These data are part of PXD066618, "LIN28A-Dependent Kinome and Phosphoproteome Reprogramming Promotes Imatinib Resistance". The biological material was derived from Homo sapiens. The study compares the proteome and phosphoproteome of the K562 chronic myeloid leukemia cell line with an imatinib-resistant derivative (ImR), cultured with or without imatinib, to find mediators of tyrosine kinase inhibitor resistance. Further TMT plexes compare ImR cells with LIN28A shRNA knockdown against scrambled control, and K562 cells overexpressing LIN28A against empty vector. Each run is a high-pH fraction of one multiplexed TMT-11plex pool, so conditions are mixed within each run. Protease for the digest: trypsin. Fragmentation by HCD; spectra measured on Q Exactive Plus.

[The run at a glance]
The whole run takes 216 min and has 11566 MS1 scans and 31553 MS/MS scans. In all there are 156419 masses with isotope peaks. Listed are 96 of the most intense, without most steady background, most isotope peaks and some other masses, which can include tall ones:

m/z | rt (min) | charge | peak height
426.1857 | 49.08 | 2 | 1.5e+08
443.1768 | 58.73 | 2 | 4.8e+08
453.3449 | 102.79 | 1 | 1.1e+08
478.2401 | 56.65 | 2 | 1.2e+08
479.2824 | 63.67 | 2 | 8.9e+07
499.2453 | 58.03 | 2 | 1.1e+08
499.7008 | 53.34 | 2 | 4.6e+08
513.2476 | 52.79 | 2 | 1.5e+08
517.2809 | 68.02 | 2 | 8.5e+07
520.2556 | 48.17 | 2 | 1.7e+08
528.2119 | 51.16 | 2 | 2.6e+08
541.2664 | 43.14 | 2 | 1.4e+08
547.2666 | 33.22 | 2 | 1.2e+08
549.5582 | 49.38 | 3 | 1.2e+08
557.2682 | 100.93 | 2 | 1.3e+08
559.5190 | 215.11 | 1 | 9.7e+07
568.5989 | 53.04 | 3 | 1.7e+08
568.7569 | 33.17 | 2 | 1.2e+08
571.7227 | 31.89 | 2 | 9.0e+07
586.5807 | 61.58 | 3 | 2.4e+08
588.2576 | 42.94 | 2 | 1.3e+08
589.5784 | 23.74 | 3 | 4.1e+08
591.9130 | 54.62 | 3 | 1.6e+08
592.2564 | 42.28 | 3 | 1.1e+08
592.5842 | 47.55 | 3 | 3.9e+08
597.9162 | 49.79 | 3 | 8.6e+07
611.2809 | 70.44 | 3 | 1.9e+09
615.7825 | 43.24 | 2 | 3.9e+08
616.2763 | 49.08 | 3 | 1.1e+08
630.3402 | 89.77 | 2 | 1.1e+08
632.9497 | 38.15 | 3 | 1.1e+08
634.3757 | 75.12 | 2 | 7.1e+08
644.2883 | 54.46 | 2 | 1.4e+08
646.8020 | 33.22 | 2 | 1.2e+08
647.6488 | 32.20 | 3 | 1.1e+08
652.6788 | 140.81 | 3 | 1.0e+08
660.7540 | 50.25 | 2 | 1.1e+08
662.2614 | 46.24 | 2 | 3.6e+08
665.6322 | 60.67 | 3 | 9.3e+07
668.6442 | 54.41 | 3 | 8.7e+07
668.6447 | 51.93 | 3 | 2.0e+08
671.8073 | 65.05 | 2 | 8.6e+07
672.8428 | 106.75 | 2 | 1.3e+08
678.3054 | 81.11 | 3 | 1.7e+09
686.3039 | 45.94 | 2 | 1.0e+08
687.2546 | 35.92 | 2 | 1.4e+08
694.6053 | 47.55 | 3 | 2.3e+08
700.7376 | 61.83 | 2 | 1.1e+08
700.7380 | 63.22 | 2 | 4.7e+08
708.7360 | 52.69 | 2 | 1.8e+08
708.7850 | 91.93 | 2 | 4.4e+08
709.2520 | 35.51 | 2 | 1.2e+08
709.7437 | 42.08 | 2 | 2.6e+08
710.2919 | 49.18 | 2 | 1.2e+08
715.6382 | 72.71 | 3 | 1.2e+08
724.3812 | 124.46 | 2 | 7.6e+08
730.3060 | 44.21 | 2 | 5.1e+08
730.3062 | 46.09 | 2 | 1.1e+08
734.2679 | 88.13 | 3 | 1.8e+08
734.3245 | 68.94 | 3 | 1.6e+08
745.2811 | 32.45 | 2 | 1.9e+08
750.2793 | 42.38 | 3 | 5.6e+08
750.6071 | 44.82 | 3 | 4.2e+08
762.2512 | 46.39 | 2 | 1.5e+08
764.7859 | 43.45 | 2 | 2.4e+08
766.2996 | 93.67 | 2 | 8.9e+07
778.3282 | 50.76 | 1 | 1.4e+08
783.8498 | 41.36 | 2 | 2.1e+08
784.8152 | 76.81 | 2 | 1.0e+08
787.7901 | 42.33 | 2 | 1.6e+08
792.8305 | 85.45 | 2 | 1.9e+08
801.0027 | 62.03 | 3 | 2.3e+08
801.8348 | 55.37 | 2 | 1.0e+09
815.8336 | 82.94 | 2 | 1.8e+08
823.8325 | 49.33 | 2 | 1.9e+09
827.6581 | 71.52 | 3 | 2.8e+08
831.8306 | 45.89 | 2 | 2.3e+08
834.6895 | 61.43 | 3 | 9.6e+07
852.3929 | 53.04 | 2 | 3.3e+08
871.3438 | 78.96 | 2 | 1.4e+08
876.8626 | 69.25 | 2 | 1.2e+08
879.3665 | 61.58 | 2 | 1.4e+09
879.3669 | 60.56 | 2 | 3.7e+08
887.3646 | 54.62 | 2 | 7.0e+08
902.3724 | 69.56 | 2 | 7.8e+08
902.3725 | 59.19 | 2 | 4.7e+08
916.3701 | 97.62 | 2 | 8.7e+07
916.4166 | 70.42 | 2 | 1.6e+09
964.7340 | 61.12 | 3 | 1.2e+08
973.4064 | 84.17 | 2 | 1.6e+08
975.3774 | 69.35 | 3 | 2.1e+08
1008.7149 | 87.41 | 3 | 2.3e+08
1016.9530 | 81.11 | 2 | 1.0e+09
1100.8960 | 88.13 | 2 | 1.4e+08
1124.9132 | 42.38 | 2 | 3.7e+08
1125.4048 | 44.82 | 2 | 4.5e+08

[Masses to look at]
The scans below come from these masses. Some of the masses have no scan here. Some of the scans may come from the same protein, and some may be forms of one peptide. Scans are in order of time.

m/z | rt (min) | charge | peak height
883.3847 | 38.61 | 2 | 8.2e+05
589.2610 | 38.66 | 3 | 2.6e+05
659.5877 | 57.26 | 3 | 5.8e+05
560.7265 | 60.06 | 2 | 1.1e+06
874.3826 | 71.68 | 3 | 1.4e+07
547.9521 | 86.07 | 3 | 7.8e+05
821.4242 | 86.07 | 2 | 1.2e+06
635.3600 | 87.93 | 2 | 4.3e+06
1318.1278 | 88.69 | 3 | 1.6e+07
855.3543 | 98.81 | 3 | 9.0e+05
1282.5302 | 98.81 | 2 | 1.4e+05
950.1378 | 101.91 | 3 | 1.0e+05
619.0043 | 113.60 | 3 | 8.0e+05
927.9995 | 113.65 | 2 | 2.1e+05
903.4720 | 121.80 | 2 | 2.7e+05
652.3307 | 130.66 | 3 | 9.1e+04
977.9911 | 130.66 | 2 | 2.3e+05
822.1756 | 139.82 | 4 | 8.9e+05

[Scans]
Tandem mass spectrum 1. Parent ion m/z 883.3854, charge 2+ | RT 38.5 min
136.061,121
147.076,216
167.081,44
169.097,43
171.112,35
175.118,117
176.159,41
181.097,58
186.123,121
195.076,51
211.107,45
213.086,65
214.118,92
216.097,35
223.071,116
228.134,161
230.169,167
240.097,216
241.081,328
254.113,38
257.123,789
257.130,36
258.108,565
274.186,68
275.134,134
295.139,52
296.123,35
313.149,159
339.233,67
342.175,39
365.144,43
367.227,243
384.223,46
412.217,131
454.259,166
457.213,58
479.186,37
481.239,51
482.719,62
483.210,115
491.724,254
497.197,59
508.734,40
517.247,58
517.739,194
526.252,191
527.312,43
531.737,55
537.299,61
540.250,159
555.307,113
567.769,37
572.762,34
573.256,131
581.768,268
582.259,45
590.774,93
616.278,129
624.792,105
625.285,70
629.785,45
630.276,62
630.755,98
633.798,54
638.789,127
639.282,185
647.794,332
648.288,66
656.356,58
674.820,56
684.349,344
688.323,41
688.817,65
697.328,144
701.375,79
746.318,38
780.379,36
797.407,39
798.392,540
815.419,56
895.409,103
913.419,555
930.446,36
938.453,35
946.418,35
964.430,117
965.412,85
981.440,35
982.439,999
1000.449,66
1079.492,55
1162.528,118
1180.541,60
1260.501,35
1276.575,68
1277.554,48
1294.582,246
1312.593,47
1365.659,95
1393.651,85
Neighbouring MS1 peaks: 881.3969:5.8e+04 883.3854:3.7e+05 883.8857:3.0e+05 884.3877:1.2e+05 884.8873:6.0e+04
Proposed peptide: [+229.1629]-HSTENDS[+79.9663]PTNVQQ [firm]
From: Protein farnesyltransferase/geranylgeranyltransferase type-1 subunit alpha (FNTA, P49354)
Fragment ions: 147.076 y1, 186.123 internal NV-CO, 214.118 internal NV, 216.097 internal TN, 228.134 internal VQ, 230.169 tag ion, 257.123 y2-H2O, 258.108 y2-NH3, 275.134 y2, 295.139 internal PTN-H2O, 313.149 internal PTN, 339.233 a1, 342.175 internal NVQ, 367.227 b1, 412.217 internal PTNV, 454.259 b2, 457.213 b6++, 491.724 b7-H3PO4++, 527.312 a3, 537.299 b3-H2O, 540.250 b8-H3PO4++, 555.307 b3, 590.774 b9-H3PO4++, 630.755 b9-H2O++, 647.794 b10-H3PO4++, 656.356 a4, 684.349 b4, 697.328 b11-H3PO4++, 746.318 b11++, 780.379 b5-H2O, 798.392 b5, 895.409 b6-H2O, 913.419 b6, 982.439 b7-H3PO4, 1079.492 b8-H3PO4, 1180.541 b9-H3PO4, 1260.501 b9-H2O, 1294.582 b10-H3PO4, 1393.651 b11-H3PO4

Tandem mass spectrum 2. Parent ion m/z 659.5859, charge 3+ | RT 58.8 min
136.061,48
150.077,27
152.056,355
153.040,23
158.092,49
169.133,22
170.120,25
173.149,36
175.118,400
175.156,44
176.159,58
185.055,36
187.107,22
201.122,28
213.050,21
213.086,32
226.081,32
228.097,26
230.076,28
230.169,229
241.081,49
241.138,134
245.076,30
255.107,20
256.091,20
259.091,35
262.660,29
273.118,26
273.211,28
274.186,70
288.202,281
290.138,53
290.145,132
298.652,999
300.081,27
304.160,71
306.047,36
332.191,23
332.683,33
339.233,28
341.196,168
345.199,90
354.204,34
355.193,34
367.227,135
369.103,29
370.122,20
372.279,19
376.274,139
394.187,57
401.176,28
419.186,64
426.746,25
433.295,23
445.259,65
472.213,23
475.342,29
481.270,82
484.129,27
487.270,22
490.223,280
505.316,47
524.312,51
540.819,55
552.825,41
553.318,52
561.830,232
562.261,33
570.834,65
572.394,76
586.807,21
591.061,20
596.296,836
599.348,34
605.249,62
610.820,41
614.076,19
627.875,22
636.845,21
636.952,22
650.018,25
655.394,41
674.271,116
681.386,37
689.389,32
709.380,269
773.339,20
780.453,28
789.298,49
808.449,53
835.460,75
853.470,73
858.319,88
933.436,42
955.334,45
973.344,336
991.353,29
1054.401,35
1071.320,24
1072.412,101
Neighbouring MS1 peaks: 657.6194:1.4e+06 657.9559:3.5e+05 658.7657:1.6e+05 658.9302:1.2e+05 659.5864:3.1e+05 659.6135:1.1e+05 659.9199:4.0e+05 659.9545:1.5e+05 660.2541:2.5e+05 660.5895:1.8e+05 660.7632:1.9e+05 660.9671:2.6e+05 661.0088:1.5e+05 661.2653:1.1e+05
Proposed peptide: [+229.1629]-HNDIVDS[+79.9663]DS[+79.9663]DAEDR [firm]
From: Nucleolar protein 14 (NOP14, P78316)
Fragment ions: 158.092 y1-NH3, 175.118 y1, 230.076 internal ND, 230.169 tag ion, 241.138 b2++, 245.076 internal ED, 273.118 y2-NH3, 290.138 b3-NH3++, 290.145 y2, 298.652 b3++, 339.233 a1, 355.193 b4++, 367.227 b1, 401.176 y3-H2O, 419.186 y3, 472.213 y4-H2O, 481.270 b2, 490.223 y4, 596.296 b3, 605.249 y5, 674.271 y6-H3PO4, 681.386 a4, 709.380 b4, 780.453 a5, 789.298 y7-H3PO4, 808.449 b5, 1071.320 y9-H3PO4

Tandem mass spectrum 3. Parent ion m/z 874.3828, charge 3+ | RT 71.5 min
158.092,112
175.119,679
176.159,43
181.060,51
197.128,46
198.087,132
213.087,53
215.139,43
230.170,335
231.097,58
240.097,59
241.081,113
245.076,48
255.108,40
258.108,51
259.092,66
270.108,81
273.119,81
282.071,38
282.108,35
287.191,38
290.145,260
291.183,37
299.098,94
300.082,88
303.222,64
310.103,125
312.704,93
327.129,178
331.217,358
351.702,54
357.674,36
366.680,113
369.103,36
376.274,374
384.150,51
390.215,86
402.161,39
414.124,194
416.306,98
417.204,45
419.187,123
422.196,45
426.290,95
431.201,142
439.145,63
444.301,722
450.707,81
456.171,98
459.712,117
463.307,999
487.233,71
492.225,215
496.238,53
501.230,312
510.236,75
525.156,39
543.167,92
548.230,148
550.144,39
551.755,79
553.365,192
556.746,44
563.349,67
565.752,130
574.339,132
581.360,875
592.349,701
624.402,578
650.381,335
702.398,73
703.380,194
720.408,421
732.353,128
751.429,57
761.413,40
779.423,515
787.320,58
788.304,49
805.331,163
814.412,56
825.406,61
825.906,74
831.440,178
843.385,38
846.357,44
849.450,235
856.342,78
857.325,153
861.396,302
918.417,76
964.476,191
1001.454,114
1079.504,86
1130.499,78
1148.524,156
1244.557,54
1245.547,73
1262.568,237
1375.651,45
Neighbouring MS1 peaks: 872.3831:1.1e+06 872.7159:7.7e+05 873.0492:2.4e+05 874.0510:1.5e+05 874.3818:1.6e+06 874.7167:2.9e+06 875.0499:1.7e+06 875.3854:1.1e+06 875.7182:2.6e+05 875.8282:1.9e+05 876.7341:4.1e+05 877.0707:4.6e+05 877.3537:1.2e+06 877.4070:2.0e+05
Proposed peptide: [+229.1629]-Y[+79.9663]FLQGMGYIAS[+79.9663]ASM[+15.9949]T[+79.9663]RLAR [speculative]; else [+229.1629]-Y[+79.9663]FLQGMGY[+79.9663]IASASM[+15.9949]T[+79.9663]RLAR [speculative]
From: Isoform 4 of Protein NDRG4 (NDRG4, Q9ULP0-4), if the peptide is right
Fragment ions under the best match: 158.092 y1-NH3, 175.119 y1, 230.170 tag ion, 422.196 y6++, 492.225 y8-H2O++, 501.230 y8++, 843.385 y6, 1001.454 y8

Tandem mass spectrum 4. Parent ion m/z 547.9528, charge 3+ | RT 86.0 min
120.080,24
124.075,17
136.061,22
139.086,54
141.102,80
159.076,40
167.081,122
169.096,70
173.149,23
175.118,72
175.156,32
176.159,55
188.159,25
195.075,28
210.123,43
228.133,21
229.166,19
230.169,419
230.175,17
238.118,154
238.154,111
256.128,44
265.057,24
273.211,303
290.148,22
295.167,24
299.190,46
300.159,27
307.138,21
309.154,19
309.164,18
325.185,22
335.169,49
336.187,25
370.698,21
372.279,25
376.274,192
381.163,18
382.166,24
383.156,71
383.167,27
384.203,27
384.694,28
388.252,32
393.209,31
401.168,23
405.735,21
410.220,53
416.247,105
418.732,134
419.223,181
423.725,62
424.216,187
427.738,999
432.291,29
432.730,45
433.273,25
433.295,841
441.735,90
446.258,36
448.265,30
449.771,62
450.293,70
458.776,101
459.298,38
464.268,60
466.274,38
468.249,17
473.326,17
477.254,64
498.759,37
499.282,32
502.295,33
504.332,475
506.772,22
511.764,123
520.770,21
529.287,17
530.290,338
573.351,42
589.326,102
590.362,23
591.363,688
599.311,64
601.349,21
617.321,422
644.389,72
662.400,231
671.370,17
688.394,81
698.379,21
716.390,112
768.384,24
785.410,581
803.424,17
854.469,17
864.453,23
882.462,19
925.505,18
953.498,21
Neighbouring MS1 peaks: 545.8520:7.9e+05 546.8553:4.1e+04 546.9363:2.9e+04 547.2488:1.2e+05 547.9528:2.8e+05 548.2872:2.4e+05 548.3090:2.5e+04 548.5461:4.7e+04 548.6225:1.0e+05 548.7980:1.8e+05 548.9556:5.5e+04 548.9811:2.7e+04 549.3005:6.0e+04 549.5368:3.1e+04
Proposed peptide: [+229.1629]-WNSVS[+79.9663]PASAGK[+229.1629] [firm]
From: Protein LYRIC (MTDH, Q86UE4)
Fragment ions: 141.102 internal PA-CO, 159.076 internal AS, 169.096 internal PA, 230.169 tag ion, 238.118 internal PAS-H2O, 256.128 internal PAS, 265.057 internal S[+79.9663]P, 376.274 y1, 388.252 a1, 416.247 b1, 433.295 y2, 502.295 a2, 504.332 y3, 530.290 b2, 573.351 y4-H2O, 589.326 a3, 591.363 y4, 599.311 b3-H2O, 617.321 b3, 644.389 y5-H2O, 662.400 y5, 688.394 a4, 698.379 b4-H2O, 716.390 b4, 785.410 b5-H3PO4, 882.462 b6-H3PO4, 953.498 b7-H3PO4

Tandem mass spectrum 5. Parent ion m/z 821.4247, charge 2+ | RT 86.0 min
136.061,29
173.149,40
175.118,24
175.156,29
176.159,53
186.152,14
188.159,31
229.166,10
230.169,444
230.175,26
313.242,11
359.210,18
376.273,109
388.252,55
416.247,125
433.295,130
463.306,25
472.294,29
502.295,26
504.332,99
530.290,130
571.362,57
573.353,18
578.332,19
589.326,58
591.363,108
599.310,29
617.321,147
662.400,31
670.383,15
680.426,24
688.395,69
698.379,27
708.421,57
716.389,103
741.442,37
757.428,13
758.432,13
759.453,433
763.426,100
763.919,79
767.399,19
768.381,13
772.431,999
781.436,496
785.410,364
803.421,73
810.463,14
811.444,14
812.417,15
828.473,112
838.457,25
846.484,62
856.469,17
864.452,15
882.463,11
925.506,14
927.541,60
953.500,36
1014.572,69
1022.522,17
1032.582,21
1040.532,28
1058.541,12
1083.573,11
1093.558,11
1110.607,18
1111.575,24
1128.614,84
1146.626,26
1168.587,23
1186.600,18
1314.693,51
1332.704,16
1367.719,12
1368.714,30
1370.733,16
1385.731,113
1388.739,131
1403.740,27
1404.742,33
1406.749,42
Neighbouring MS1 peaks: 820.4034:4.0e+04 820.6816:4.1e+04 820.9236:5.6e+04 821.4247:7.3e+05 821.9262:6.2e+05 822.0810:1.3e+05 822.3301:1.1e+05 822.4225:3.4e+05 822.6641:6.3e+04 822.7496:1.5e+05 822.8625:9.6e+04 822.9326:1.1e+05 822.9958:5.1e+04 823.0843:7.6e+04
The same neutral mass as scan 4, at another charge and at about the same time. Recurring here: that scan's b2, b3, b4, y1, y2, y3, y4 and y5.
Proposed peptide: [+229.1629]-WNSVS[+79.9663]PASAGK[+229.1629] [firm]
From: Protein LYRIC (MTDH, Q86UE4)
Fragment ions: 230.169 tag ion, 376.273 y1, 388.252 a1, 416.247 b1, 433.295 y2, 502.295 a2, 504.332 y3, 530.290 b2, 573.353 y4-H2O, 589.326 a3, 591.363 y4, 599.310 b3-H2O, 617.321 b3, 662.400 y5, 688.395 a4, 698.379 b4-H2O, 716.389 b4, 741.442 y6-H2O, 759.453 y6, 772.431 parent-H3PO4++, 785.410 b5-H3PO4, 812.417 parent-H2O++, 828.473 y7-H3PO4, 882.463 b6-H3PO4, 927.541 y8-H3PO4, 953.500 b7-H3PO4, 1014.572 y9-H3PO4, 1040.532 b8-H3PO4, 1111.575 b9-H3PO4, 1128.614 y10-H3PO4, 1168.587 b10-H3PO4

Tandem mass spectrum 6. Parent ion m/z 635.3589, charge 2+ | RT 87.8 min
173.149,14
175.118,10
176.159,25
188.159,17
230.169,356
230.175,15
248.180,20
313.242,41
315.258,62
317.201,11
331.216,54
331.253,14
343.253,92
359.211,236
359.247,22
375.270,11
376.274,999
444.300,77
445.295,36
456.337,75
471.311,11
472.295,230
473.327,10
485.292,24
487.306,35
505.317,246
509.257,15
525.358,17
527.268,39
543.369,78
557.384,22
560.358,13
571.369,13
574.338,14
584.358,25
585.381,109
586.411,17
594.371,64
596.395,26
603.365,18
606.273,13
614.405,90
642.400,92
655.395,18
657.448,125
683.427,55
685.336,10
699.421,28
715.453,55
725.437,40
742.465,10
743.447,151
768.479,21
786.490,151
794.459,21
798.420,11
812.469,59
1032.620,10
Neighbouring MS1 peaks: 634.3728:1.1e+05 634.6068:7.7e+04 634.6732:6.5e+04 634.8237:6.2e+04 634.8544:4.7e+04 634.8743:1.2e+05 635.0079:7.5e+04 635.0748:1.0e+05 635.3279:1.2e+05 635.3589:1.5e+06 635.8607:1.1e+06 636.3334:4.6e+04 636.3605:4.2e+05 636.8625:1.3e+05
Proposed peptide: [+229.1629]-ELIGTC[+47.9847]K[+229.1629] [good]
From: Vinculin (VCL, P18206) (or a close relative)
Fragment ions: 230.169 tag ion, 331.216 a1, 359.211 b1, 359.247 y1-NH3, 376.274 y1, 444.300 a2, 472.295 b2, 509.257 y2-H2O, 527.268 y2, 557.384 a3, 585.381 b3, 614.405 a4, 642.400 b4, 685.336 y4, 715.453 a5, 725.437 b5-H2O, 743.447 b5, 798.420 y5

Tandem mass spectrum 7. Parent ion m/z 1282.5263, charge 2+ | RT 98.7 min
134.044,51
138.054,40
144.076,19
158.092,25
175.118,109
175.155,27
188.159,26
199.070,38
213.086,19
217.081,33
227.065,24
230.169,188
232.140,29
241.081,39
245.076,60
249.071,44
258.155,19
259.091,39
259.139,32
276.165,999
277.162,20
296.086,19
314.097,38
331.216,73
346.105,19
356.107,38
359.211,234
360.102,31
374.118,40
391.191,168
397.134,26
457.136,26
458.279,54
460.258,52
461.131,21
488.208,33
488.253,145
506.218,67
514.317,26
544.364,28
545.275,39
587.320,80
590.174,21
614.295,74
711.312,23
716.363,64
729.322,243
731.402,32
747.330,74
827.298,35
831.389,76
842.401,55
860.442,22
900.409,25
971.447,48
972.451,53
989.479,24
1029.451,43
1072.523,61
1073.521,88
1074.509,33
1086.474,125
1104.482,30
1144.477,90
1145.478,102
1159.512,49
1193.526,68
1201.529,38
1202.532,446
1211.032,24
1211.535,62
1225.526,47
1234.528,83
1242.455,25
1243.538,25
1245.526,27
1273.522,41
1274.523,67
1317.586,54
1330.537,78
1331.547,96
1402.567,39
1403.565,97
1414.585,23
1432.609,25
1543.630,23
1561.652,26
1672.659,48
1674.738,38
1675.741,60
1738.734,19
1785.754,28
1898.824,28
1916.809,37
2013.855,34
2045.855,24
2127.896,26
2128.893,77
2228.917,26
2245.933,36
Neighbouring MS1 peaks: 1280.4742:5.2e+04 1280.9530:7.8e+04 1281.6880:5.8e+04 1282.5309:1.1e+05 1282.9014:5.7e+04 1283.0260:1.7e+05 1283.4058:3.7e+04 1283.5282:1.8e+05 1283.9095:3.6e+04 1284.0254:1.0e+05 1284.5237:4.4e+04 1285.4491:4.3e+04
Proposed peptide: [+229.1629]-EEGS[+79.9663]DIEDEDM[+15.9949]EELLNDTR [firm]
From: ATP-dependent RNA helicase DDX55 (DDX55, Q8NHQ9)
Fragment ions: 158.092 y1-NH3, 175.118 y1, 199.070 internal DT-H2O, 217.081 internal DT, 227.065 internal ED-H2O, 230.169 tag ion, 241.081 internal EE-H2O, 245.076 internal ED, 258.155 y2-H2O, 259.091 internal EE, 259.139 y2-NH3, 276.165 y2, 331.216 a1, 356.107 internal EDE-H2O, 359.211 b1, 360.102 internal DED, 374.118 internal EDE, 391.191 y3, 460.258 a2, 488.208 y4-NH3, 488.253 b2, 545.275 b3, 614.295 b4-H3PO4, 729.322 b5-H3PO4, 731.402 y6, 827.298 b5, 842.401 b6-H3PO4, 860.442 y7, 971.447 b7-H3PO4, 972.451 y8-NH3, 989.479 y8, 1072.523 y9-CH4SO, 1086.474 b8-H3PO4, 1234.528 y10-NH3, 1273.522 parent-H2O++, 1330.537 b10-H3PO4, 1331.547 b10-H3PO4 13C

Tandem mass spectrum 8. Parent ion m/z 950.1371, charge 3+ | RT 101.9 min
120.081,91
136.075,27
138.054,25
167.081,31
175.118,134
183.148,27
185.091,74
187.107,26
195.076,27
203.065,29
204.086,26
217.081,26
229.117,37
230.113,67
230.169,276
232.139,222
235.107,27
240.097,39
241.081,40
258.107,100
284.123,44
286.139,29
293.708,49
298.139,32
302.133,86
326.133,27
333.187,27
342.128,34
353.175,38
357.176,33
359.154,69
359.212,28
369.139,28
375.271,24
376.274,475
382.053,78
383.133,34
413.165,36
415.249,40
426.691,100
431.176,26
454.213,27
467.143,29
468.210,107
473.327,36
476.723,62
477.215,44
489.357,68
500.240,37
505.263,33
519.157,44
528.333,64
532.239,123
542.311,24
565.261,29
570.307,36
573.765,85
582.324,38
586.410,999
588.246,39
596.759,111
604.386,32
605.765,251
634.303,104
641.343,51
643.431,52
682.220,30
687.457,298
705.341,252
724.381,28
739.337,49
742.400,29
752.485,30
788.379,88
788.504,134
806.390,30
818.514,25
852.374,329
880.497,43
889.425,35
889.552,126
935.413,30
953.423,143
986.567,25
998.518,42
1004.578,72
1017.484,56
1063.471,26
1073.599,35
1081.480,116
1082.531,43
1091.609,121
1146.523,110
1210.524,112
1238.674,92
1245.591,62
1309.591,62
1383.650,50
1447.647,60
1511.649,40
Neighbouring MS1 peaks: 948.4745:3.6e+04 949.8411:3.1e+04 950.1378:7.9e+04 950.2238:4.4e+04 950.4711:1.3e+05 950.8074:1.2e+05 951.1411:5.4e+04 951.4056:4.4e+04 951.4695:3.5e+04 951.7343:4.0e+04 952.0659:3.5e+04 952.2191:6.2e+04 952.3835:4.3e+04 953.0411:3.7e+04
Proposed peptide: [+229.1629]-M[+15.9949]QEAM[+15.9949]TQEVSDVFSDTTTPIK[+229.1629] [firm]
From: Vinculin (VCL, P18206)
Fragment ions: 120.081 imm(F), 187.107 internal VS, 203.065 internal SD, 217.081 internal DT, 229.117 internal EV, 230.113 internal TQ, 230.169 tag ion, 235.107 internal FS, 240.097 internal QE-H2O, 258.107 internal QE, 284.123 internal VSD-H2O, 293.708 y3++, 302.133 internal VSD, 357.176 internal QEV, 359.154 internal TQE, 376.274 y1, 431.176 internal EVSD, 489.357 y2, 505.263 b2, 570.307 b3-CH4SO, 586.410 y3, 634.303 b3, 641.343 b4-CH4SO, 687.457 y4, 705.341 b4, 788.379 b5-CH4SO, 788.504 y5, 852.374 b5, 889.425 b6-CH4SO, 889.552 y6, 935.413 b6-H2O, 953.423 b6, 986.567 y7-H2O, 1004.578 y7, 1017.484 b7-CH4SO, 1063.471 b7-H2O, 1073.599 y8-H2O, 1081.480 b7, 1091.609 y8, 1146.523 b8-CH4SO, 1210.524 b8, 1238.674 y9, 1245.591 b9-CH4SO, 1309.591 b9, 1447.647 b11-CH4SO, 1511.649 b11

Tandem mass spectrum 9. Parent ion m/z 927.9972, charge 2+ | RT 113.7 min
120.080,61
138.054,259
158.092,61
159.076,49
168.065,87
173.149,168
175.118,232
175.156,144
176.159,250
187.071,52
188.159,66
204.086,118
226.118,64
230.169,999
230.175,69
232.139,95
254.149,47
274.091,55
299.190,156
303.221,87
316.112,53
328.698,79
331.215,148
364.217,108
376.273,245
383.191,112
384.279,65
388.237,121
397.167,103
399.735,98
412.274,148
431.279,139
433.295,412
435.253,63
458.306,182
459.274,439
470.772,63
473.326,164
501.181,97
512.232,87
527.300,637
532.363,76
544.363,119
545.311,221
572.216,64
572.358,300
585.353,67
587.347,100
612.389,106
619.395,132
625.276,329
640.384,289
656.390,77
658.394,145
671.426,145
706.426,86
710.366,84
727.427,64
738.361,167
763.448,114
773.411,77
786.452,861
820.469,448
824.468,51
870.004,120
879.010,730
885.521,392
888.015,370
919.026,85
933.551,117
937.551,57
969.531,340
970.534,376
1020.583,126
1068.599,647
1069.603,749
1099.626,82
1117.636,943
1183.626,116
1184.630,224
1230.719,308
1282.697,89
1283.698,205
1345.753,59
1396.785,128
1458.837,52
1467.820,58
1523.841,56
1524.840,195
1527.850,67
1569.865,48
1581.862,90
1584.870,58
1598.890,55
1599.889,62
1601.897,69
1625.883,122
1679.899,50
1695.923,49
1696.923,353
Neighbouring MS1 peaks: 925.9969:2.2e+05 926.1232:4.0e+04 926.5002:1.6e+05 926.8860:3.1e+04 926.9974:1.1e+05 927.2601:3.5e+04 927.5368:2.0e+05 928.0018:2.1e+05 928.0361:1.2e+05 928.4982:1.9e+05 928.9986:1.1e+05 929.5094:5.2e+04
Proposed peptide: [+229.1629]-S[+79.9663]LDLPSIGGSSVGK[+229.1629] [good]
From: Synergin gamma (SYNRG, Q9UMZ2)
Fragment ions: 230.169 tag ion, 376.273 y1, 397.167 b1, 412.274 b2-H3PO4, 433.295 y2, 527.300 b3-H3PO4, 532.363 y3, 619.395 y4, 625.276 b3, 640.384 b4-H3PO4, 706.426 y5, 710.366 a4, 738.361 b4, 763.448 y6, 820.469 y7, 824.468 b6-H3PO4, 879.010 parent-H3PO4++, 933.551 y8, 937.551 b7-H3PO4, 1020.583 y9, 1099.626 y10-H2O, 1117.636 y10, 1230.719 y11, 1345.753 y12, 1458.837 y13
Likely interfering peptide: [+229.1629]-TGAIVDVPVGEELLGR (2+, m/z 927.53): 175.118 y1, 232.139 y2, 388.237 b2, 458.306 y4, 459.274 b3, 572.358 b4, 587.347 y5, 671.426 b5, 773.411 y7, 786.452 b6, 885.521 b7, 969.531 y9, 1068.599 y10, 1183.626 y11, 1282.697 y12, 1523.841 y15

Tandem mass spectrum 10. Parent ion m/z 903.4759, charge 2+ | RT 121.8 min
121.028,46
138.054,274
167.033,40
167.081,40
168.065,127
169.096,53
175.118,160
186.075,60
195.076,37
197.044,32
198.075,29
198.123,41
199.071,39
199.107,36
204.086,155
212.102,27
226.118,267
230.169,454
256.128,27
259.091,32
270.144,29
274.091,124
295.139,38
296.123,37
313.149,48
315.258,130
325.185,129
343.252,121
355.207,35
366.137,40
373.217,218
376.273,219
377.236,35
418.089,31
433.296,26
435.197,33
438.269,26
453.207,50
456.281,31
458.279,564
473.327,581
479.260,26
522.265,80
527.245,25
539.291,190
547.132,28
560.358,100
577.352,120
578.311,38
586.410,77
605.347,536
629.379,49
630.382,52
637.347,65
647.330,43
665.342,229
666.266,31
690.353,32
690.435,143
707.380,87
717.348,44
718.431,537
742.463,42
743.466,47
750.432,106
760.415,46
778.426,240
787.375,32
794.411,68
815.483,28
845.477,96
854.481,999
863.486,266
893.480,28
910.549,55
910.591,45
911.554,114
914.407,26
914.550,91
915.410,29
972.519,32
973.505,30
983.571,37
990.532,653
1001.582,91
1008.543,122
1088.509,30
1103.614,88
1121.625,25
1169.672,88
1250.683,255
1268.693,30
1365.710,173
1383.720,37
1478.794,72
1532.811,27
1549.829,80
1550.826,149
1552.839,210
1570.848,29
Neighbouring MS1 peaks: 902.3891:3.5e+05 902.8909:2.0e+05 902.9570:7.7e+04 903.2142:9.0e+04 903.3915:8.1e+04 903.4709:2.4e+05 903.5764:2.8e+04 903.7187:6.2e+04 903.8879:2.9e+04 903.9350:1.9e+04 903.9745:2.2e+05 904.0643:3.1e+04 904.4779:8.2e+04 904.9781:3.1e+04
Proposed peptide: [+229.1629]-IDFIPVSPAPS[+79.9663]PTR [firm]
From: PPP2R1A-PPP2R2A-interacting phosphatase regulator 1 (PABIR1, Q96E09)
Fragment ions: 169.096 internal PA, 175.118 y1, 199.107 internal PT, 230.169 tag ion, 256.128 internal SPA, 315.258 a1, 343.252 b1, 355.207 y3-H2O, 373.217 y3, 458.279 b2, 539.291 y5-H3PO4, 577.352 a3, 605.347 b3, 690.435 a4, 707.380 y7-H3PO4, 718.431 b4, 794.411 y8-H3PO4, 815.483 b5, 854.481 parent-H3PO4++, 893.480 y9-H3PO4, 914.550 b6, 983.571 b7-H2O, 990.532 y10-H3PO4, 1001.582 b7, 1088.509 y10, 1103.614 y11-H3PO4, 1169.672 b9, 1250.683 y12-H3PO4, 1365.710 y13-H3PO4

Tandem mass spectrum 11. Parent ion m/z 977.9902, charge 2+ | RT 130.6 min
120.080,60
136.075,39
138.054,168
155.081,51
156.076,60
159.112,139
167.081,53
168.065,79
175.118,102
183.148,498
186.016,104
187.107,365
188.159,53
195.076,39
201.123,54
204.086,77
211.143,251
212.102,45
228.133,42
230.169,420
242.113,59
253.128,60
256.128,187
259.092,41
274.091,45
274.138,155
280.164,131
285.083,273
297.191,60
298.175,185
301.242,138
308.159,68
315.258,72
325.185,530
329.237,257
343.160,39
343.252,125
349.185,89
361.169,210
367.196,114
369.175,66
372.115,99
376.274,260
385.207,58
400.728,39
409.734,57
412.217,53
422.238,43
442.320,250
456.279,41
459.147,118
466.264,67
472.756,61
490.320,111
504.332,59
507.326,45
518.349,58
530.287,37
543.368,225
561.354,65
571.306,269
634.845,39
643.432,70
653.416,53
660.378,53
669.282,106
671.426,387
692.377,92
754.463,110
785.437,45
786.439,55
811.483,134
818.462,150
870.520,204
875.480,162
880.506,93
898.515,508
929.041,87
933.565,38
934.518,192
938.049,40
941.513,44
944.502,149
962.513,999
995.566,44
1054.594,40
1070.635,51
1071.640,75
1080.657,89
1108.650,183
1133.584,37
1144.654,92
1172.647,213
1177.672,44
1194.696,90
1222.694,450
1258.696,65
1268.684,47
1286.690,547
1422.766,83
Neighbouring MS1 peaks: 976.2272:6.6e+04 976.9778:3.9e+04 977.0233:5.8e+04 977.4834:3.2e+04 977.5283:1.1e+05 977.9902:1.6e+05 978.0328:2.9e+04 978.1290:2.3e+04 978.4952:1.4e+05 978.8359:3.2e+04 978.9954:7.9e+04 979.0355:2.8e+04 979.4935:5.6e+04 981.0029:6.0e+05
Proposed peptide: [+229.1629]-VLTQM[+15.9949]GSPLNPISSVS[+79.9663] [firm]
From: Mothers against decapentaplegic homolog 5 (SMAD5, Q99717)
Fragment ions: 186.016 y1, 187.107 y2-H3PO4, 230.169 tag ion, 242.113 internal GSP, 274.138 y3-H3PO4, 280.164 internal SPL-H2O, 285.083 y2, 298.175 internal SPL, 301.242 a1, 325.185 internal PLN, 329.237 b1, 361.169 y4-H3PO4, 372.115 y3, 385.207 internal PISS, 412.217 internal SPLN, 422.238 internal PLNP, 442.320 b2, 459.147 y4, 543.368 b3, 571.306 y6-H3PO4, 643.432 a4, 653.416 b4-H2O, 669.282 y6, 671.426 b4, 754.463 b5-CH4SO, 811.483 b6-CH4SO, 818.462 b5, 875.480 b6, 898.515 b7-CH4SO, 934.518 a7, 944.502 b7-H2O, 962.513 b7, 995.566 b8-CH4SO, 1108.650 b9-CH4SO, 1144.654 a9, 1172.647 b9, 1222.694 b10-CH4SO, 1258.696 a10, 1268.684 b10-H2O, 1286.690 b10

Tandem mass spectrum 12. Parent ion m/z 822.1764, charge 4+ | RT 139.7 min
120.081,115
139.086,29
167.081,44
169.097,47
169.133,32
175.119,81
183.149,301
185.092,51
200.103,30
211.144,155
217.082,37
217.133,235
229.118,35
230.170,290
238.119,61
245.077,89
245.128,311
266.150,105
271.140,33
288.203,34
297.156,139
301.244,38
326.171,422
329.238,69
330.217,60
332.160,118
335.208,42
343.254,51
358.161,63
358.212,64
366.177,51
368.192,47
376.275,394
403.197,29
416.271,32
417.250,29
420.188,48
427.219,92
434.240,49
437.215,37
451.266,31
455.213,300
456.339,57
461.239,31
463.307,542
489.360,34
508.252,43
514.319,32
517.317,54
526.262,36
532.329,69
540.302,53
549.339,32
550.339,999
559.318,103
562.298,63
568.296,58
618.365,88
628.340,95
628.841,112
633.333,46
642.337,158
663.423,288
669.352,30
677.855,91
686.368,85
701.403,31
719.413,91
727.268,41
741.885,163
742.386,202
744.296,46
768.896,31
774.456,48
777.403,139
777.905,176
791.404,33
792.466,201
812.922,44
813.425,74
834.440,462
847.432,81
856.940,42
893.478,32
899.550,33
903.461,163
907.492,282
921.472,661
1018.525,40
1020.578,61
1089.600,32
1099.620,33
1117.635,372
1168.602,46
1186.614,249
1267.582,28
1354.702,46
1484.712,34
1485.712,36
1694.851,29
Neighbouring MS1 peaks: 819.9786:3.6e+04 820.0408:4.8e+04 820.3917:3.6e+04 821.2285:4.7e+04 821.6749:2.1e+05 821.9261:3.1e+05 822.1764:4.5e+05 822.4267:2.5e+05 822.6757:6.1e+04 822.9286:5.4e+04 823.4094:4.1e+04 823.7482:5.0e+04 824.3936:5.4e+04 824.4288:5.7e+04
Proposed peptide: [+229.1629]-VSTTTDSPVS[+79.9663]PAQAASPFIPLDELSSK[+229.1629] as its M+2 isotope [firm]
From: PPP2R1A-PPP2R2A-interacting phosphatase regulator 1 (PABIR1, Q96E09)
Fragment ions: 120.081 imm(F), 167.081 internal SP-H2O, 169.097 internal PA, 183.149 internal IP-CO, 185.092 internal SP, 200.103 internal AQ, 211.144 internal IP, 217.082 internal TD, 217.133 internal PF-CO, 229.118 internal LD, 230.170 tag ion, 245.077 internal DE, 245.128 internal PF, 271.140 internal AQA, 297.156 internal PAQ, 301.244 a1, 326.171 internal PLD, 329.238 b1, 332.160 internal SPF, 358.161 internal LDE, 358.212 internal PFI, 368.192 internal PAQA, 376.275 y1, 403.197 internal ASPF, 416.271 b2, 455.213 internal PLDE, 463.307 y2, 517.317 b3, 526.262 internal PAQAAS, 532.329 y3-H2O, 550.339 y3, 559.318 y8++, 568.296 internal PLDEL, 618.365 b4, 663.423 y4, 701.403 b5-H2O, 719.413 b5, 774.456 y5-H2O, 792.466 y5, 834.440 b6, 893.478 a7, 903.461 b7-H2O, 907.492 y6, 921.472 b7, 1018.525 b8, 1020.578 y7, 1099.620 y8-H2O, 1117.635 y8, 1186.614 b10-H3PO4, 1354.702 b12-H3PO4

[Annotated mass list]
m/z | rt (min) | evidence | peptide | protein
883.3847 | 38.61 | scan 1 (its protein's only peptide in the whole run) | [+229.1629]-HSTENDS[+79.9663]PTNVQQ | FNTA (rests on one peptide)
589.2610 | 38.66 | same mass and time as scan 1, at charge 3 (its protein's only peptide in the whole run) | [+229.1629]-HSTENDS[+79.9663]PTNVQQ | FNTA (rests on one peptide)
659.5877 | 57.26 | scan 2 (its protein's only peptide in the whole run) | [+229.1629]-HNDIVDS[+79.9663]DS[+79.9663]DAEDR | NOP14 (rests on one peptide)
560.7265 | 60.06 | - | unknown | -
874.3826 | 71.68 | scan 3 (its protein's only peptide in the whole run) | [+229.1629]-Y[+79.9663]FLQGMGYIAS[+79.9663]ASM[+15.9949]T[+79.9663]RLAR (only a guess) | NDRG4, if the peptide is right (rests on one peptide)
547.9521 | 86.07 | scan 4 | [+229.1629]-WNSVS[+79.9663]PASAGK[+229.1629] | MTDH
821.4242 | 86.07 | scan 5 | [+229.1629]-WNSVS[+79.9663]PASAGK[+229.1629] | MTDH
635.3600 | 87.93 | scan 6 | [+229.1629]-ELIGTC[+47.9847]K[+229.1629] | VCL (or a close relative)
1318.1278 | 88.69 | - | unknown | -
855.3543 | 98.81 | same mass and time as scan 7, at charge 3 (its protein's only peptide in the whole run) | [+229.1629]-EEGS[+79.9663]DIEDEDM[+15.9949]EELLNDTR | DDX55 (rests on one peptide)
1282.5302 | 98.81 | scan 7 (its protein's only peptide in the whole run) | [+229.1629]-EEGS[+79.9663]DIEDEDM[+15.9949]EELLNDTR | DDX55 (rests on one peptide)
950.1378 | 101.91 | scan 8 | [+229.1629]-M[+15.9949]QEAM[+15.9949]TQEVSDVFSDTTTPIK[+229.1629] | VCL
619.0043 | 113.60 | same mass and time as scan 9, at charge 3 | [+229.1629]-S[+79.9663]LDLPSIGGSSVGK[+229.1629] | SYNRG
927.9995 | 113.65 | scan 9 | [+229.1629]-S[+79.9663]LDLPSIGGSSVGK[+229.1629] | SYNRG
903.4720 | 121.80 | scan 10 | [+229.1629]-IDFIPVSPAPS[+79.9663]PTR | PABIR1
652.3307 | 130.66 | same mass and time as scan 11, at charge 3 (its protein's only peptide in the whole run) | [+229.1629]-VLTQM[+15.9949]GSPLNPISSVS[+79.9663] | SMAD5 (rests on one peptide)
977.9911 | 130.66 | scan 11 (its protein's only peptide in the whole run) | [+229.1629]-VLTQM[+15.9949]GSPLNPISSVS[+79.9663] | SMAD5 (rests on one peptide)
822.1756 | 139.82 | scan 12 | [+229.1629]-VSTTTDSPVS[+79.9663]PAQAASPFIPLDELSSK[+229.1629] as its M+2 isotope | PABIR1

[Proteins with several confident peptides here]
- Scans 6 and 8: 2 peptides of Vinculin (VCL, P18206). These scans cover residues 320-326 and 587-607 of its 1134 residues. 1 of the peptides could also come from a close relative.
- Scans 10 and 12: 2 peptides of PPP2R1A-PPP2R2A-interacting phosphatase regulator 1 (PABIR1, Q96E09). These scans cover residues 137-150 and 261-287 of its 287 residues.